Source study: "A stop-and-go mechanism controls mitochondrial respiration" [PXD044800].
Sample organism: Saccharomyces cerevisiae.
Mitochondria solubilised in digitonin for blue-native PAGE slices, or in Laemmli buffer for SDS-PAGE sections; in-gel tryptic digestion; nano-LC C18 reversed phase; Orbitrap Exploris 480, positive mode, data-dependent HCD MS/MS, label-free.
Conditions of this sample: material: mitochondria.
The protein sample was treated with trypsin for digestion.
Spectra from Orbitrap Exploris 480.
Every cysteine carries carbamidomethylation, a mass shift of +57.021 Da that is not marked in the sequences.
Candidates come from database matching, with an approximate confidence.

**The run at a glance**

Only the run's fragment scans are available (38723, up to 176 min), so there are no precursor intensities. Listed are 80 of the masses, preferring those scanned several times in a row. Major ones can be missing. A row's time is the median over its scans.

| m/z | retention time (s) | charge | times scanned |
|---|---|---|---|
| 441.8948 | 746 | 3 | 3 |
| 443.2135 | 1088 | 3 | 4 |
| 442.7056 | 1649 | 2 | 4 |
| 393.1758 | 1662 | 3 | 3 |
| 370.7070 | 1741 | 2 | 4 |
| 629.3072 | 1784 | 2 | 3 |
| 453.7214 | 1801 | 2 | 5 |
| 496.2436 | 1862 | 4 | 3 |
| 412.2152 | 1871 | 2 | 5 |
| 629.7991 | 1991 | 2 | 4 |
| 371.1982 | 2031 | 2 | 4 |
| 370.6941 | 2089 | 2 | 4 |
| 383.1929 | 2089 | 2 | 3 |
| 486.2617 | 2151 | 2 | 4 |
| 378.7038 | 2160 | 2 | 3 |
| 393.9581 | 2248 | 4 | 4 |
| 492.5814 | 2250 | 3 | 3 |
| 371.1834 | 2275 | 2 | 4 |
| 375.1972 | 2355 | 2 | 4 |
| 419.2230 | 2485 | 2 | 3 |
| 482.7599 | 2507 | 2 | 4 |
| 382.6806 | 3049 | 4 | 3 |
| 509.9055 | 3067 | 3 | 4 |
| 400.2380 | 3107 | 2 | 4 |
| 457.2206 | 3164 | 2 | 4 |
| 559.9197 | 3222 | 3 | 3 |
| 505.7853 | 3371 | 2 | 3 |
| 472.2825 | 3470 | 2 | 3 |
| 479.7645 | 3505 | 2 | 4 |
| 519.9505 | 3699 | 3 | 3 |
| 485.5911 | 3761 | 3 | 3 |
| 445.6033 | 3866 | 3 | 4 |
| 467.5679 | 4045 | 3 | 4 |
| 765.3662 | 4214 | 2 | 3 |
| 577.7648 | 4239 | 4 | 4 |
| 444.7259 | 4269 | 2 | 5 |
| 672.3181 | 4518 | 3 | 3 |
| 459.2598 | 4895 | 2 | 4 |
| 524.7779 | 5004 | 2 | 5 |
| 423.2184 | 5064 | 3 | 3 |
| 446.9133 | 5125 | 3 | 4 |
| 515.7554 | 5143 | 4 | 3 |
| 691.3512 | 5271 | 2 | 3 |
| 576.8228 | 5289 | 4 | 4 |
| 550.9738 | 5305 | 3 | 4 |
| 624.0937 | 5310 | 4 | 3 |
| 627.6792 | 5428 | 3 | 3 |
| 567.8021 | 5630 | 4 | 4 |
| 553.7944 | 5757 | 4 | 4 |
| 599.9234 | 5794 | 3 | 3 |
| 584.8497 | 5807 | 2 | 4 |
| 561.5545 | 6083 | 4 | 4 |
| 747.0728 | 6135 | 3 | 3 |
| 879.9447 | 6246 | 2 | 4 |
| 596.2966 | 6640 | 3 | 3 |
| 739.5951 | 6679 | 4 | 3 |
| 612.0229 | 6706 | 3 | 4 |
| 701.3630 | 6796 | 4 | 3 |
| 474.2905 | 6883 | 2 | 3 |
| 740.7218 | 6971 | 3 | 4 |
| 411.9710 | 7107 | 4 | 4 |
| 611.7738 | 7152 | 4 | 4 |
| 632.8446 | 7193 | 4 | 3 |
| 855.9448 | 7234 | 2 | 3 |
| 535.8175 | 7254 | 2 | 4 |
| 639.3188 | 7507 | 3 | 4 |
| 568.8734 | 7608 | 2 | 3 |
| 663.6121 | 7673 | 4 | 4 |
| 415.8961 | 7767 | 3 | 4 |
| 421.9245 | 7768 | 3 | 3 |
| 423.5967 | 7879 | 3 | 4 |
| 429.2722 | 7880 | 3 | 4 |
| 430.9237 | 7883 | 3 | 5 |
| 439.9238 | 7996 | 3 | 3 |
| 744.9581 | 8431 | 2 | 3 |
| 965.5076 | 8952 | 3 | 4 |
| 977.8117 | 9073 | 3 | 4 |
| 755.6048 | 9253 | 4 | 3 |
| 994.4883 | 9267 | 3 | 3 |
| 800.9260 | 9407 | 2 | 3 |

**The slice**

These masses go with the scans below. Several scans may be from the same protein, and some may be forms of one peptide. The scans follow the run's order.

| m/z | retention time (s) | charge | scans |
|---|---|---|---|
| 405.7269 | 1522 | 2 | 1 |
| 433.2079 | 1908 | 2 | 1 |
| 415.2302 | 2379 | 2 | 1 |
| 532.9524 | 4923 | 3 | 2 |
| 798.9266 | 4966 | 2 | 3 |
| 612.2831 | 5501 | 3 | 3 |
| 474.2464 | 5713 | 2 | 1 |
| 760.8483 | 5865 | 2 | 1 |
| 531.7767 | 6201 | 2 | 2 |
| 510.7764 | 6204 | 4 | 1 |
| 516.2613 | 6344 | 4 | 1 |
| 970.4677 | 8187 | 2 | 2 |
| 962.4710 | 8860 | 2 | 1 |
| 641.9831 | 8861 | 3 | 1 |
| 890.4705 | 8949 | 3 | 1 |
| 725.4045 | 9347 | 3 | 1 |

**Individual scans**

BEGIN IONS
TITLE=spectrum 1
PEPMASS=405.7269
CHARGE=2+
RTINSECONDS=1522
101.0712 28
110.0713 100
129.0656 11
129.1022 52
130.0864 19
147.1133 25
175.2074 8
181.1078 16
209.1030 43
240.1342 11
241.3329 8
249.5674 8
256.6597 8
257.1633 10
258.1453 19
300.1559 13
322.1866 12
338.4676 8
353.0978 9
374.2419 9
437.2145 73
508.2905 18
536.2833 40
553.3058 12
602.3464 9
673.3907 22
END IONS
Peak identities: 147.11 [y(1)+]; 374.24 [y(3)+]; 602.35 [y(5)+]; 673.39 [y(6)+]; 209.10 [b(2)+]; 322.19 [b(3)+]; 437.21 [b(4)+]; 536.28 [b(5)+]; 129.10 [y(1)-H2O+]; 130.09 [y(1)-NH3+]; 257.16 [y(2)-H2O+]; 258.15 [y(2)-NH3+]; 181.11 [a(2)+]; 508.29 [a(5)+]; 300.16 [internal-ALD]; 101.07 [imm Q]; 110.07 [imm H]
Candidates, best first:
* HALDVQK	0.99

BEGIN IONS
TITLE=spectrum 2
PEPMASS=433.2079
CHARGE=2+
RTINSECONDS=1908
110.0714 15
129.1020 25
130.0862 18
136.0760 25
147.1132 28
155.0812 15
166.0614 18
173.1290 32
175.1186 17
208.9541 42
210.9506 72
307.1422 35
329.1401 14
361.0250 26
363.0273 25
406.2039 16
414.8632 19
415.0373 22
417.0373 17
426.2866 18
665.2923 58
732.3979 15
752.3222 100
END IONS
Peak identities: 147.11 [y(1)+]; 307.14 [y(2)+]; 406.20 [y(3)+]; 665.29 [y(6)+]; 752.32 [y(7)+]; 129.10 [y(1)-H2O+]; 130.09 [y(1)-NH3+]; 173.13 [a(2)+]
Candidates, best first:
* LSGSDVCK	0.99

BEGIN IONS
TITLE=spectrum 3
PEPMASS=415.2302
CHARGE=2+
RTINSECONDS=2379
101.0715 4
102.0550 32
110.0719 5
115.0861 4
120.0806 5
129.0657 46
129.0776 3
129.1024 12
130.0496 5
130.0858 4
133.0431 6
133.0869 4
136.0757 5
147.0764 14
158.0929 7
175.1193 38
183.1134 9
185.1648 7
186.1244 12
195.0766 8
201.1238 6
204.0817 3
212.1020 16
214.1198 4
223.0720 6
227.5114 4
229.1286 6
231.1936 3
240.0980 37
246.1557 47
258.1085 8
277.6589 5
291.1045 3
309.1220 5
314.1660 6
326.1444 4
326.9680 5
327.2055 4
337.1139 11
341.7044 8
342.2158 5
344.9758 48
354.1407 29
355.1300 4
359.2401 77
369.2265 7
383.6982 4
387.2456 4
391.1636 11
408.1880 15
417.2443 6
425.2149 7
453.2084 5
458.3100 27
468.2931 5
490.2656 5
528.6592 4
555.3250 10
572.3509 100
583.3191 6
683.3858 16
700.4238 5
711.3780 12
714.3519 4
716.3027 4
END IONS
Peak identities: 175.12 [y(1)+]; 246.16 [y(2)+]; 359.24 [y(3)+]; 458.31 [y(4)+]; 572.35 [y(5)+]; 258.11 [b(2)+]; 158.09 [y(1)-NH3+]; 229.13 [y(2)-NH3+]; 342.22 [y(3)-NH3+]; 555.33 [y(5)-NH3+]; 683.39 [y(6)-NH3+]; 240.10 [b(2)-H2O+]; 354.14 [b(3)-H2O+]; 453.21 [b(4)-H2O+]; 102.06 [a(1)+]; 186.12 [internal-NV-CO]; 214.12 [internal-NV]; 327.21 [internal-NVL]; 101.07 [imm Q]
Candidates, best first:
* EQNVLAR	0.99

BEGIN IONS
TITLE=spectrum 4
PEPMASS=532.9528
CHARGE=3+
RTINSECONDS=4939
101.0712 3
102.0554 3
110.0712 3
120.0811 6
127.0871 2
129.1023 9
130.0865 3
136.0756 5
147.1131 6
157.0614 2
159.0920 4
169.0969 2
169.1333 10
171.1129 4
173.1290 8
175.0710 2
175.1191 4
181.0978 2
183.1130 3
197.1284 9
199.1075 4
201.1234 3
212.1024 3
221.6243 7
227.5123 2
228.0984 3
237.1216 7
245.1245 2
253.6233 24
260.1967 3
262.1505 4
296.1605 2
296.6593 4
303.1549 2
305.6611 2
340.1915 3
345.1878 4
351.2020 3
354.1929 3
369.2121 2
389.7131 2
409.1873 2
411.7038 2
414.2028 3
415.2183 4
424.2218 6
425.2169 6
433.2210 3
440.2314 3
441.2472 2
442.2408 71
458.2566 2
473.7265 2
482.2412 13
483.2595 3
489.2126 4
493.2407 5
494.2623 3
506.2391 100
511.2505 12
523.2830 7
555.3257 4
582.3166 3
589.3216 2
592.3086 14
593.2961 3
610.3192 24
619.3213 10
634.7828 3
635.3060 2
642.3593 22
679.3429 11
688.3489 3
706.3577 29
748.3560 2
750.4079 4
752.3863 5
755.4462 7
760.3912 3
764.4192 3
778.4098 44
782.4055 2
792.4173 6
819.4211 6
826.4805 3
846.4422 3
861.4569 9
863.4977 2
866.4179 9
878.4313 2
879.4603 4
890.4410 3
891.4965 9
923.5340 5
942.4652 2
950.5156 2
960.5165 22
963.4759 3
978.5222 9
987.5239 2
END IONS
Peak identities: 175.12 [y(1)+]; 262.15 [y(2)+]; 409.19 [y(3)+]; 506.24 [y(4)+]; 253.62 [y(4)++]; 619.32 [y(5)+]; 706.36 [y(6)+]; 987.52 [y(9)+]; 494.26 [y(9)++]; 197.13 [b(2)+]; 523.28 [b(5)+]; 610.32 [b(6)+]; 778.41 [b(8)+]; 891.50 [b(9)+]; 978.52 [b(10)+]; 245.12 [y(2)-NH3+]; 345.19 [y(3)-CH4SO+]; 442.24 [y(4)-CH4SO+]; 489.21 [y(4)-NH3+]; 221.62 [y(4)-CH4SO++]; 555.33 [y(5)-CH4SO+]; 642.36 [y(6)-CH4SO+]; 688.35 [y(6)-H2O+]; 755.45 [y(7)-CH4SO+]; 826.48 [y(8)-CH4SO+]; 923.53 [y(9)-CH4SO+]; 592.31 [b(6)-H2O+]; 593.30 [b(6)-NH3+]; 760.39 [b(8)-H2O+]; 960.52 [b(10)-H2O+]; 169.13 [a(2)+]; 863.50 [a(9)+]; 169.10 [internal-PA]; 171.11 [internal-PT-CO]; 173.13 [internal-LS-CO]; 181.10 [internal-PT-H2O]; 183.11 [internal-LS-H2O]; 199.11 [internal-PT]; 201.12 [internal-LS]; 296.16 [internal-PPT]; 369.21 [internal-SPAL]; 424.22 [internal-PPTQ]; 511.25 [internal-PPTQS]; 101.07 [imm Q]
Candidates, best first:
* VPPTQSPALSIPM[Oxidation]SR	0.98

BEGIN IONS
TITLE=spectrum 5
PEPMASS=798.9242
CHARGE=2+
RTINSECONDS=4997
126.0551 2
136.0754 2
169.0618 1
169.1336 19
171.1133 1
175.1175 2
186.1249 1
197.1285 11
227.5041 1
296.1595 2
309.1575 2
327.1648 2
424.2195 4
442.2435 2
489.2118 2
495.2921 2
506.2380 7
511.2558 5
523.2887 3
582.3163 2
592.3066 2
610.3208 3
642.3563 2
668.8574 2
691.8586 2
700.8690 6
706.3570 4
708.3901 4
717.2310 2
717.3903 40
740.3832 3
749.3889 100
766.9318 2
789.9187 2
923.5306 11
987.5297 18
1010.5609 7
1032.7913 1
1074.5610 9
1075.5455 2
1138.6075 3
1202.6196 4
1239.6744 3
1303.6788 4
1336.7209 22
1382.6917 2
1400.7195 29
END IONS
The same neutral mass as scan 4, at another charge. The peaks in common include that scan's b(2)+, b(5)+, b(6)+, y(1)+, y(4)+, y(6)+ and y(9)+.
Peak identities: 175.12 [y(1)+]; 506.24 [y(4)+]; 706.36 [y(6)+]; 987.53 [y(9)+]; 1074.56 [y(10)+]; 1202.62 [y(11)+]; 1303.68 [y(12)+]; 1400.72 [y(13)+]; 700.87 [y(13)++]; 749.39 [y(14)++]; 197.13 [b(2)+]; 523.29 [b(5)+]; 610.32 [b(6)+]; 442.24 [y(4)-CH4SO+]; 489.21 [y(4)-NH3+]; 642.36 [y(6)-CH4SO+]; 923.53 [y(9)-CH4SO+]; 1010.56 [y(10)-CH4SO+]; 1239.67 [y(12)-CH4SO+]; 1336.72 [y(13)-CH4SO+]; 691.86 [y(13)-H2O++]; 717.39 [y(14)-CH4SO++]; 740.38 [y(14)-H2O++]; 592.31 [b(6)-H2O+]; 169.13 [a(2)+]; 495.29 [a(5)+]; 789.92 [precursor-H2O++]; 296.16 [internal-PPT]; 309.16 [internal-PTQ-H2O]; 327.16 [internal-PTQ]; 424.22 [internal-PPTQ]
Candidates, best first:
* VPPTQSPALSIPM[Oxidation]SR	0.99

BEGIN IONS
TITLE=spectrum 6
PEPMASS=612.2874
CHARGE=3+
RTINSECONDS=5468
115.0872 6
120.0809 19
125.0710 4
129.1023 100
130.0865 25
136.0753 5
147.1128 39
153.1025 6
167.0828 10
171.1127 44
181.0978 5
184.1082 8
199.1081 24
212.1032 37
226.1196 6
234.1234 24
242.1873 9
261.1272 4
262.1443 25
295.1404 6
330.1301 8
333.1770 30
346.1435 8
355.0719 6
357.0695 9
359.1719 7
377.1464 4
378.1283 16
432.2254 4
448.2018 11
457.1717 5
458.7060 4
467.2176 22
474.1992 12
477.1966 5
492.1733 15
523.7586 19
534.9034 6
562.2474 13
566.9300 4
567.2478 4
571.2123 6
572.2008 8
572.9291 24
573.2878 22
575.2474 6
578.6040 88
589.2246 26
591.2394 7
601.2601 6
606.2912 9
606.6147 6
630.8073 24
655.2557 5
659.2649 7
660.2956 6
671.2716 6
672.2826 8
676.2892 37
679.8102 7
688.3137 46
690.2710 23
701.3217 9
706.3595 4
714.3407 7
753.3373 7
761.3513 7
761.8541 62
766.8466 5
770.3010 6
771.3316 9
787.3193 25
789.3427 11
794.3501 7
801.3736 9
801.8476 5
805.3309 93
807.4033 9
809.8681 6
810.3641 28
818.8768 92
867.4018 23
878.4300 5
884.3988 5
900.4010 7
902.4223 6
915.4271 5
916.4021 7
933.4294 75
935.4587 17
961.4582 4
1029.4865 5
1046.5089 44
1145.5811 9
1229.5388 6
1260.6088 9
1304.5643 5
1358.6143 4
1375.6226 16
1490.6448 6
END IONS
Peak identities: 147.11 [y(1)+]; 333.18 [y(3)+]; 448.20 [y(4)+]; 562.25 [y(5)+]; 676.29 [y(6)+]; 805.33 [y(7)+]; 933.43 [y(8)+]; 467.22 [y(8)++]; 1046.51 [y(9)+]; 523.76 [y(9)++]; 1145.58 [y(10)+]; 573.29 [y(10)++]; 1260.61 [y(11)+]; 630.81 [y(11)++]; 1375.62 [y(12)+]; 688.31 [y(12)++]; 761.85 [y(13)++]; 818.88 [y(14)++]; 867.40 [y(15)++]; 578.60 [y(15)+++]; 199.11 [b(2)+]; 575.25 [b(5)+]; 690.27 [b(6)+]; 789.34 [b(7)+]; 902.42 [b(8)+]; 129.10 [y(1)-H2O+]; 130.09 [y(1)-NH3+]; 659.26 [y(6)-NH3+]; 787.32 [y(7)-H2O+]; 915.43 [y(8)-H2O+]; 916.40 [y(8)-NH3+]; 458.71 [y(8)-NH3++]; 1029.49 [y(9)-NH3+]; 1358.61 [y(12)-NH3+]; 679.81 [y(12)-NH3++]; 753.34 [y(13)-NH3++]; 809.87 [y(14)-H2O++]; 810.36 [y(14)-NH3++]; 181.10 [b(2)-H2O+]; 295.14 [b(3)-H2O+]; 771.33 [b(7)-H2O+]; 171.11 [a(2)+]; 761.35 [a(7)+]; 606.61 [precursor-NH3+++]; 184.11 [internal-PN-CO]; 212.10 [internal-PN]; 242.19 [internal-LK]; 330.13 [internal-DDV]; 359.17 [internal-PNF]; 377.15 [internal-NFD]; 378.13 [internal-FDD]; 474.20 [internal-PNFD]; 477.20 [internal-FDDV]; 492.17 [internal-NFDD]; 589.22 [internal-PNFDD]; 120.08 [imm F]
Candidates, best first:
* TPNFDDVLKENNDADK	0.99

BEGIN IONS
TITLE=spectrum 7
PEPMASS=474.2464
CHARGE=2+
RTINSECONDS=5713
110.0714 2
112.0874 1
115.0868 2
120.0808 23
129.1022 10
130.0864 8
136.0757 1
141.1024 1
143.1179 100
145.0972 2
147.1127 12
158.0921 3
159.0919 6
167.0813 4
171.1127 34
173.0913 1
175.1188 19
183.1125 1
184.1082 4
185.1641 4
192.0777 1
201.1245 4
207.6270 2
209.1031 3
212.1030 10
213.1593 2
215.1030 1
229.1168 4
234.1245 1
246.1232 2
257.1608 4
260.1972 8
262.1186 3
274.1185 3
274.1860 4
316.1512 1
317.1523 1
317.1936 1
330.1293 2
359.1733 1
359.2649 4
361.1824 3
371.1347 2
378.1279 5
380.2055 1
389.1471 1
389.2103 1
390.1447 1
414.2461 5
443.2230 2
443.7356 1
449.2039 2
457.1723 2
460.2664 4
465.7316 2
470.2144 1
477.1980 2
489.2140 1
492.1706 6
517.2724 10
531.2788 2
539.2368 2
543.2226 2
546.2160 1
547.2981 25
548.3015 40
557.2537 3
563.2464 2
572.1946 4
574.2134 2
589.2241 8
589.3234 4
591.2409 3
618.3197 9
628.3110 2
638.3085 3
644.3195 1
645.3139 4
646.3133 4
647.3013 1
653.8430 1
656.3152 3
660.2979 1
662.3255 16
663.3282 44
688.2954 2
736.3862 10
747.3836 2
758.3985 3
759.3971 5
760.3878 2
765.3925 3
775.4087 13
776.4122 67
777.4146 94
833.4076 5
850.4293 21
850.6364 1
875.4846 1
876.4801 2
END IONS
Peak identities: 147.11 [y(1)+]; 260.20 [y(2)+]; 359.26 [y(3)+]; 589.32 [y(5)+]; 736.39 [y(6)+]; 850.43 [y(7)+]; 212.10 [b(2)+]; 359.17 [b(3)+]; 589.22 [b(5)+]; 688.30 [b(6)+]; 129.10 [y(1)-H2O+]; 130.09 [y(1)-NH3+]; 833.41 [y(7)-NH3+]; 457.17 [b(4)-NH3+]; 572.19 [b(5)-NH3+]; 184.11 [a(2)+]; 660.30 [a(6)+]; 465.73 [precursor-NH3++]; 120.08 [imm F]
Candidates, best first:
* PNFDDVLK	0.99

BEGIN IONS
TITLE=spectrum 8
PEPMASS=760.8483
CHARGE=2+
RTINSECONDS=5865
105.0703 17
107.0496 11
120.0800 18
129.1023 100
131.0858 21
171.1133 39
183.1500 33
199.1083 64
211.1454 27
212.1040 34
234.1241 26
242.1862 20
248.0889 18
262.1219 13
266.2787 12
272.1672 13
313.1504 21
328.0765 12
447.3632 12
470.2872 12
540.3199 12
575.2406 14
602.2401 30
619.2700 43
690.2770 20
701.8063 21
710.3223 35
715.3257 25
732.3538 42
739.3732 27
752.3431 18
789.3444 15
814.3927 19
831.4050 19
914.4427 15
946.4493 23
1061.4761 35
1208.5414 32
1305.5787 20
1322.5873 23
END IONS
Relative to scan 6, the neutral mass is about 314.16 Da lighter. Shared peaks include that scan's b(2)+, b(5)+, b(6)+ and b(7)+. Shifted by that mass: that scan's y(5)+ to 248.09 (y(2)+ here), y(8)+ to 619.27 (y(5)+ here), y(9)+ to 732.35 (y(6)+ here), y(11)+ to 946.45 (y(8)+ here), y(12)+ to 1061.48 (y(9)+ here).
Peak identities: 248.09 [y(2)+]; 619.27 [y(5)+]; 732.35 [y(6)+]; 946.45 [y(8)+]; 1061.48 [y(9)+]; 1208.54 [y(10)+]; 1322.59 [y(11)+]; 710.32 [y(12)++]; 199.11 [b(2)+]; 313.15 [b(3)+]; 575.24 [b(5)+]; 690.28 [b(6)+]; 789.34 [b(7)+]; 602.24 [y(5)-NH3+]; 715.33 [y(6)-NH3+]; 814.39 [y(7)-NH3+]; 1305.58 [y(11)-NH3+]; 701.81 [y(12)-NH3++]; 171.11 [a(2)+]; 752.34 [precursor-NH3++]; 212.10 [internal-PN]; 242.19 [internal-LK]; 120.08 [imm F]
Candidates, best first:
* TPNFDDVLKENND	0.99

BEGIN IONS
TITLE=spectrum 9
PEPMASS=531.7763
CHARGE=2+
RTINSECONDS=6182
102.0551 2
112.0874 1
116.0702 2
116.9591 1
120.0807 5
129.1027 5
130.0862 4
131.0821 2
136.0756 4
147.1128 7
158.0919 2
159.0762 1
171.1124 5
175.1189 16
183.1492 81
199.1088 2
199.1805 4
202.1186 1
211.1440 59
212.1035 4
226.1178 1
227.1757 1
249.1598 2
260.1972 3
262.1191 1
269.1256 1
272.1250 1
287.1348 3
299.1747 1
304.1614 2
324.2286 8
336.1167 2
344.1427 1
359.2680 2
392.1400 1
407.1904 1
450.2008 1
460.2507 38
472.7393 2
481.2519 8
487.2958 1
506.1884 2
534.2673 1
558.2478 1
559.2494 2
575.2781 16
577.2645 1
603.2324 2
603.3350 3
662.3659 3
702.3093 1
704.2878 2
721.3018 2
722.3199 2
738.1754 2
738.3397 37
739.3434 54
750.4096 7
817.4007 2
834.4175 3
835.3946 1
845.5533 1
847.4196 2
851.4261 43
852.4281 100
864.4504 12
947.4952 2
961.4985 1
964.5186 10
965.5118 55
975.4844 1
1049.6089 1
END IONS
Peak identities: none
Candidates, best first: no peptide assigned

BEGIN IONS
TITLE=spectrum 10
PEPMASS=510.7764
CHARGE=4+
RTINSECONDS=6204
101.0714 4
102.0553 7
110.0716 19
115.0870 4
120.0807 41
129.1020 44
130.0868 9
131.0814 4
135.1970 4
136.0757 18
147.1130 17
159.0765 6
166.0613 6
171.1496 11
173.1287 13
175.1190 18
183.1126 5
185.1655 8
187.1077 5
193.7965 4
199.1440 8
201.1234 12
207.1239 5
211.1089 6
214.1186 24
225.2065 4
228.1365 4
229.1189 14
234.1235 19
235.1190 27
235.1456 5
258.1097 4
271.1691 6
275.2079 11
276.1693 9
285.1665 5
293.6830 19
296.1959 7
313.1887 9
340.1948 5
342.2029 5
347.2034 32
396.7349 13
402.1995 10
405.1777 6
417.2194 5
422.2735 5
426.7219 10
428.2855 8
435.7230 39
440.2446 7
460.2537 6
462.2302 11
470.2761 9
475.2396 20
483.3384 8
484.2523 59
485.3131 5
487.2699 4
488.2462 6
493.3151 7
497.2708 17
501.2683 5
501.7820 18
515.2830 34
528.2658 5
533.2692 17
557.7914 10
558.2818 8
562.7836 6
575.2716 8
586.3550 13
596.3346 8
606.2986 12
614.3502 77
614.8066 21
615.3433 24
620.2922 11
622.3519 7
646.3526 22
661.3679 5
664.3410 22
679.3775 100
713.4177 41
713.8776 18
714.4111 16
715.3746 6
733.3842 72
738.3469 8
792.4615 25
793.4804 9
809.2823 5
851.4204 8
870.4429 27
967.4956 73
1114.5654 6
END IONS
Peak identities: 175.12 [y(1)+]; 276.17 [y(2)+]; 347.20 [y(3)+]; 462.23 [y(4)+]; 533.27 [y(5)+]; 646.35 [y(6)+]; 733.38 [y(7)+]; 870.44 [y(8)+]; 435.72 [y(8)++]; 967.50 [y(9)+]; 484.25 [y(9)++]; 1114.57 [y(10)+]; 557.79 [y(10)++]; 614.81 [y(11)++]; 664.34 [y(12)++]; 713.88 [y(13)++]; 159.08 [b(2)+]; 402.20 [b(4)+]; 515.28 [b(5)+]; 614.35 [b(6)+]; 713.42 [b(7)+]; 715.37 [y(7)-H2O+]; 426.72 [y(8)-H2O++]; 606.30 [y(11)-NH3++]; 497.27 [b(5)-H2O+]; 596.33 [b(6)-H2O+]; 131.08 [a(2)+]; 586.36 [a(6)+]; 171.15 [internal-VV-CO]; 173.13 [internal-SI-CO]; 183.11 [internal-SI-H2O]; 199.14 [internal-VV]; 201.12 [internal-SI]; 207.12 [internal-PH-CO]; 214.12 [internal-VN]; 235.12 [internal-PH]; 258.11 [internal-ADA]; 313.19 [internal-VVN]; 460.25 [internal-VVNF]; 110.07 [imm H]; 120.08 [imm F]
Candidates, best first:
* TGDKLVVVNFPHSIADATR	0.99

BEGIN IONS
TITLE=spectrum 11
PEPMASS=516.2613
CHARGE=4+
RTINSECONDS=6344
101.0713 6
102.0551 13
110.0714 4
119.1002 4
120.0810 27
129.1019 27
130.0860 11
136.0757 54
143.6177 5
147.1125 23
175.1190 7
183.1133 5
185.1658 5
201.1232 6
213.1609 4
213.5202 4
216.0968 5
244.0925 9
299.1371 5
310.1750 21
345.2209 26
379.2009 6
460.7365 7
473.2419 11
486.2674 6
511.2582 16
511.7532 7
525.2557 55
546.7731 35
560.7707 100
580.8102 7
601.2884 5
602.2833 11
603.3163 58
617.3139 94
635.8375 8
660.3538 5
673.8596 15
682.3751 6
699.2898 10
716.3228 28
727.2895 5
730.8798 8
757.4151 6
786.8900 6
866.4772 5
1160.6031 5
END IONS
Peak identities: 147.11 [y(1)+]; 310.18 [y(2)+]; 473.24 [y(3)+]; 602.28 [y(4)+]; 716.32 [y(5)+]; 486.27 [b(4)+]; 601.29 [b(5)+]; 379.20 [b(6)++]; 460.74 [b(7)++]; 525.26 [b(8)++]; 560.77 [b(9)++]; 617.31 [b(10)++]; 673.86 [b(11)++]; 730.88 [b(12)++]; 129.10 [y(1)-H2O+]; 130.09 [y(1)-NH3+]; 699.29 [y(5)-NH3+]; 786.89 [b(13)-NH3++]; 511.75 [precursor-H2O++++]; 216.10 [internal-NE-CO]; 244.09 [internal-NE]; 102.06 [imm E]; 136.08 [imm Y]
Candidates, best first:
* TLRDDRYEALLNEYYK	0.99

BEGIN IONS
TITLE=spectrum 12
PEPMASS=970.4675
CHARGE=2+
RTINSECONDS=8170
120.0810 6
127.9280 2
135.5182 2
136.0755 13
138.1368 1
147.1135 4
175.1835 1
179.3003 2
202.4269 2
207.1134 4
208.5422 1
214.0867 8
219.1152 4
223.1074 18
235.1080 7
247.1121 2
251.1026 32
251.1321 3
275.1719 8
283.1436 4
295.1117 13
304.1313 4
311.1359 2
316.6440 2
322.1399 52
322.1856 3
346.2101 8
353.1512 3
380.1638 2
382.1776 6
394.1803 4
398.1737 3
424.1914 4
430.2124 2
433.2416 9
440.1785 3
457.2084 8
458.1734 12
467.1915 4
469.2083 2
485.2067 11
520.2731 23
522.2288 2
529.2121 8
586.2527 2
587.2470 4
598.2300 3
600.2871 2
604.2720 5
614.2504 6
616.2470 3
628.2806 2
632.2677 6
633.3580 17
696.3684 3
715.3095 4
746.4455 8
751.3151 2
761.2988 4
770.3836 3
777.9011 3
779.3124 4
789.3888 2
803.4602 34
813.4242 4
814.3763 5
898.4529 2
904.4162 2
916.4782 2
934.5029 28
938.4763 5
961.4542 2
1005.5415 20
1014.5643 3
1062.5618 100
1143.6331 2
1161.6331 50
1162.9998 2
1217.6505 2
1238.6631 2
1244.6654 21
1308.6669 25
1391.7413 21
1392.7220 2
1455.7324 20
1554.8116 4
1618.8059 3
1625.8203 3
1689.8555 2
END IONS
Peak identities: 147.11 [y(1)+]; 275.17 [y(3)+]; 346.21 [y(4)+]; 433.24 [y(5)+]; 520.27 [y(6)+]; 633.36 [y(7)+]; 746.45 [y(8)+]; 803.46 [y(9)+]; 934.50 [y(10)+]; 1005.54 [y(11)+]; 1062.56 [y(12)+]; 1161.63 [y(13)+]; 1308.67 [y(14)+]; 1455.73 [y(15)+]; 1618.81 [y(16)+]; 1689.86 [y(17)+]; 251.10 [b(2)+]; 322.14 [b(3)+]; 485.21 [b(4)+]; 632.27 [b(5)+]; 779.31 [b(6)+]; 1143.63 [y(13)-H2O+]; 1244.67 [y(14)-CH4SO+]; 1391.74 [y(15)-CH4SO+]; 1554.81 [y(16)-CH4SO+]; 304.13 [b(3)-H2O+]; 467.19 [b(4)-H2O+]; 715.31 [b(6)-CH4SO+]; 761.30 [b(6)-H2O+]; 814.38 [b(7)-CH4SO+]; 223.11 [a(2)+]; 457.21 [a(4)+]; 751.32 [a(6)+]; 938.48 [precursor-CH4SO++]; 961.45 [precursor-H2O++]; 207.11 [internal-YA-CO]; 219.12 [internal-M[Oxidation]V-CO]; 235.11 [internal-YA]; 247.11 [internal-M[Oxidation]V]; 295.11 [internal-FM[Oxidation]]; 382.18 [internal-AYF]; 394.18 [internal-FM[Oxidation]V]; 398.17 [internal-YAY]; 458.17 [internal-YFM[Oxidation]]; 529.21 [internal-AYFM[Oxidation]]; 120.08 [imm F]; 136.08 [imm Y]
Candidates, best first:
* SYAYFM[Oxidation]VGAMGLLSSAGAK	0.99

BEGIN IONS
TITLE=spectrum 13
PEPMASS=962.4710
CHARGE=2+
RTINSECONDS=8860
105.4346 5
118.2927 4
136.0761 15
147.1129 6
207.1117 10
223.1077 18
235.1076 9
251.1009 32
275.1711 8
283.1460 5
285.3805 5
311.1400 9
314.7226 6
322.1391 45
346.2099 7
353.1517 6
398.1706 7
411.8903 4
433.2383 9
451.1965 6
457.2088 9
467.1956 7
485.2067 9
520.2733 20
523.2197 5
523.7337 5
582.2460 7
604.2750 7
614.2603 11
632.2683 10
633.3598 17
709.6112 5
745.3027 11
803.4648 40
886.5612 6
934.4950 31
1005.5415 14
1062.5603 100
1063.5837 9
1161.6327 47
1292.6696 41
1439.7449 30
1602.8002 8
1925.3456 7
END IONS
Relative to scan 12, the neutral mass is about 15.99 Da lighter. Recurring here: scan 12's y(5)+, y(6)+, y(7)+, y(9)+, y(10)+, y(11)+, y(12)+ and y(13)+. Shifted by that mass: that scan's y(14)+ to 1292.67, y(15)+ to 1439.74, y(16)+ to 1602.80.
Peak identities: 147.11 [y(1)+]; 275.17 [y(3)+]; 346.21 [y(4)+]; 433.24 [y(5)+]; 520.27 [y(6)+]; 633.36 [y(7)+]; 803.46 [y(9)+]; 934.50 [y(10)+]; 1005.54 [y(11)+]; 1062.56 [y(12)+]; 1161.63 [y(13)+]; 1292.67 [y(14)+]; 1439.74 [y(15)+]; 1602.80 [y(16)+]; 251.10 [b(2)+]; 322.14 [b(3)+]; 485.21 [b(4)+]; 632.27 [b(5)+]; 467.20 [b(4)-H2O+]; 614.26 [b(5)-H2O+]; 745.30 [b(6)-H2O+]; 223.11 [a(2)+]; 457.21 [a(4)+]; 604.28 [a(5)+]; 207.11 [internal-YA-CO]; 235.11 [internal-YA]; 283.15 [internal-YF-CO]; 311.14 [internal-YF]; 398.17 [internal-YAY]; 136.08 [imm Y]
Candidates, best first:
* SYAYFMVGAMGLLSSAGAK	0.99

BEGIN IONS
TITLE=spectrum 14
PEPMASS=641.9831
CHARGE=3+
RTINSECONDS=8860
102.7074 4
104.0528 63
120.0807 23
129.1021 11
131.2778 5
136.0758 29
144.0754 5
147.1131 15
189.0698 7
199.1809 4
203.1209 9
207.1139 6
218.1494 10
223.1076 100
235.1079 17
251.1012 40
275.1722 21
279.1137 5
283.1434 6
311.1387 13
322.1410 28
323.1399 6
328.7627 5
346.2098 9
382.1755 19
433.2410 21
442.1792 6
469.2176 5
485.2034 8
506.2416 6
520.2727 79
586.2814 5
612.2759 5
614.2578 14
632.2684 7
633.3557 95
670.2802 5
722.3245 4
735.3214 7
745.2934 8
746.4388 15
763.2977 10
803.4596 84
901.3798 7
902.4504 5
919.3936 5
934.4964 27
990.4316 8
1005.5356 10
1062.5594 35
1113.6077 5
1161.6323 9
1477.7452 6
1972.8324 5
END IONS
Same neutral mass as scan 13, at another charge and at about the same time. Shared peaks include scan 13's y(5)+, y(6)+, y(7)+, y(9)+, y(10)+, y(11)+, y(12)+ and y(13)+.
Peak identities: 147.11 [y(1)+]; 218.15 [y(2)+]; 275.17 [y(3)+]; 346.21 [y(4)+]; 433.24 [y(5)+]; 520.27 [y(6)+]; 633.36 [y(7)+]; 746.44 [y(8)+]; 803.46 [y(9)+]; 934.50 [y(10)+]; 1005.54 [y(11)+]; 1062.56 [y(12)+]; 1161.63 [y(13)+]; 251.10 [b(2)+]; 322.14 [b(3)+]; 485.20 [b(4)+]; 632.27 [b(5)+]; 763.30 [b(6)+]; 919.39 [b(8)+]; 990.43 [b(9)+]; 129.10 [y(1)-H2O+]; 614.26 [b(5)-H2O+]; 745.29 [b(6)-H2O+]; 901.38 [b(8)-H2O+]; 223.11 [a(2)+]; 189.07 [internal-MG]; 207.11 [internal-YA-CO]; 235.11 [internal-YA]; 279.11 [internal-FM]; 283.14 [internal-YF-CO]; 311.14 [internal-YF]; 382.18 [internal-AYF]; 442.18 [internal-YFM]; 104.05 [imm M]; 120.08 [imm F]; 136.08 [imm Y]
Candidates, best first:
* SYAYFMVGAMGLLSSAGAK	0.99

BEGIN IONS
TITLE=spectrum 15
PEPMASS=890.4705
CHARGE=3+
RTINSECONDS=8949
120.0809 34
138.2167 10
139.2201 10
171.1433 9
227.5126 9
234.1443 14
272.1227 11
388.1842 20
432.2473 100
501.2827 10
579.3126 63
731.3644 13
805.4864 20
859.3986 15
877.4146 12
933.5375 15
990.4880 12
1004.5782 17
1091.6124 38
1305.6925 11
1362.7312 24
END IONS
Peak identities: 234.14 [y(2)+]; 432.25 [y(4)+]; 579.31 [y(5)+]; 805.49 [y(7)+]; 933.54 [y(8)+]; 1004.58 [y(9)+]; 1091.61 [y(10)+]; 1305.69 [y(12)+]; 1362.73 [y(13)+]; 388.18 [b(4)+]; 877.41 [b(9)+]; 990.49 [b(10)+]; 859.40 [b(9)-H2O+]; 272.12 [internal-GDV]; 120.08 [imm F]
Candidates, best first:
* TTNAIM[Oxidation]TGALFGIGDVSAQLLFPTSK	0.90

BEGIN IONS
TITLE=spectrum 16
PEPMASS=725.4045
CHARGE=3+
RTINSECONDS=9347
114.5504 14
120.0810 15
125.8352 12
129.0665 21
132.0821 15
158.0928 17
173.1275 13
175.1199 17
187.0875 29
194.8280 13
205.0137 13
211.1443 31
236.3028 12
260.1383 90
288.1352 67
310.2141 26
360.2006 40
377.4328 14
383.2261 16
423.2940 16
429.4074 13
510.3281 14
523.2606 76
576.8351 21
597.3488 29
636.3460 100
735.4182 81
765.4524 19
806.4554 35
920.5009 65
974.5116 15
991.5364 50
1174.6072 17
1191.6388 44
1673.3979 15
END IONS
Peak identities: 175.12 [y(1)+]; 360.20 [y(3)+]; 523.26 [y(4)+]; 636.35 [y(5)+]; 735.42 [y(6)+]; 806.46 [y(7)+]; 920.50 [y(8)+]; 991.54 [y(9)+]; 597.35 [y(17)+++]; 288.14 [b(2)+]; 158.09 [y(1)-NH3+]; 974.51 [y(9)-NH3+]; 260.14 [a(2)+]; 211.14 [internal-PL]; 310.21 [internal-PLV]; 510.33 [internal-PLVLS]
Candidates, best first:
* TWPLVLSSVSLANAVLYGQR	0.99

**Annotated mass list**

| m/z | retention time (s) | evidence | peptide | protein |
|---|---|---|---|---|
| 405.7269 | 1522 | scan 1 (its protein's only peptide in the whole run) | HALDVQK | MNN9 (rests on one peptide) |
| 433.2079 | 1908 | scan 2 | LSGSDVCK | AIM36 |
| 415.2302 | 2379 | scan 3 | EQNVLAR | MRPL4 |
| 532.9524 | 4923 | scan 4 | VPPTQSPALSIPM[Oxidation]SR | AIM19 |
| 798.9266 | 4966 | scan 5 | VPPTQSPALSIPM[Oxidation]SR | AIM19 |
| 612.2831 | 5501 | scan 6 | TPNFDDVLKENNDADK | RIP1 |
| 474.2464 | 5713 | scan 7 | PNFDDVLK | RIP1 |
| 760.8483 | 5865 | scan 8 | TPNFDDVLKENND | RIP1 |
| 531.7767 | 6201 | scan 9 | unknown | - |
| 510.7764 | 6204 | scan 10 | TGDKLVVVNFPHSIADATR | AIM36 |
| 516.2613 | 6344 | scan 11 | TLRDDRYEALLNEYYK | AIM36 |
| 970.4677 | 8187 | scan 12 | SYAYFM[Oxidation]VGAMGLLSSAGAK | RIP1 |
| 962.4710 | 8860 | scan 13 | SYAYFMVGAMGLLSSAGAK | RIP1 |
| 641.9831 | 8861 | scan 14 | SYAYFMVGAMGLLSSAGAK | RIP1 |
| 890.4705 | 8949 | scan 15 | TTNAIM[Oxidation]TGALFGIGDVSAQLLFPTSK | SYM1 |
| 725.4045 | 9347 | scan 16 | TWPLVLSSVSLANAVLYGQR | AIM19 |

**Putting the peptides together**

- Scans 2, 10 and 11: 3 peptides of Altered inheritance of mitochondria protein 36, mitochondrial (AIM36, Q03798). These scans cover residues 157-172, 202-220 and 237-244 of its 255 residues.
- Scans 4, 5 and 16: 2 peptides of Altered inheritance of mitochondria protein 19, mitochondrial (AIM19, P40502). These scans cover residues 50-64 and 131-150 of its 157 residues.
- Scans 6, 7, 8, 12, 13 and 14: 4 peptides of Cytochrome b-c1 complex subunit Rieske, mitochondrial (RIP1, P08067). These scans cover residues 36-51 and 54-72 of its 215 residues.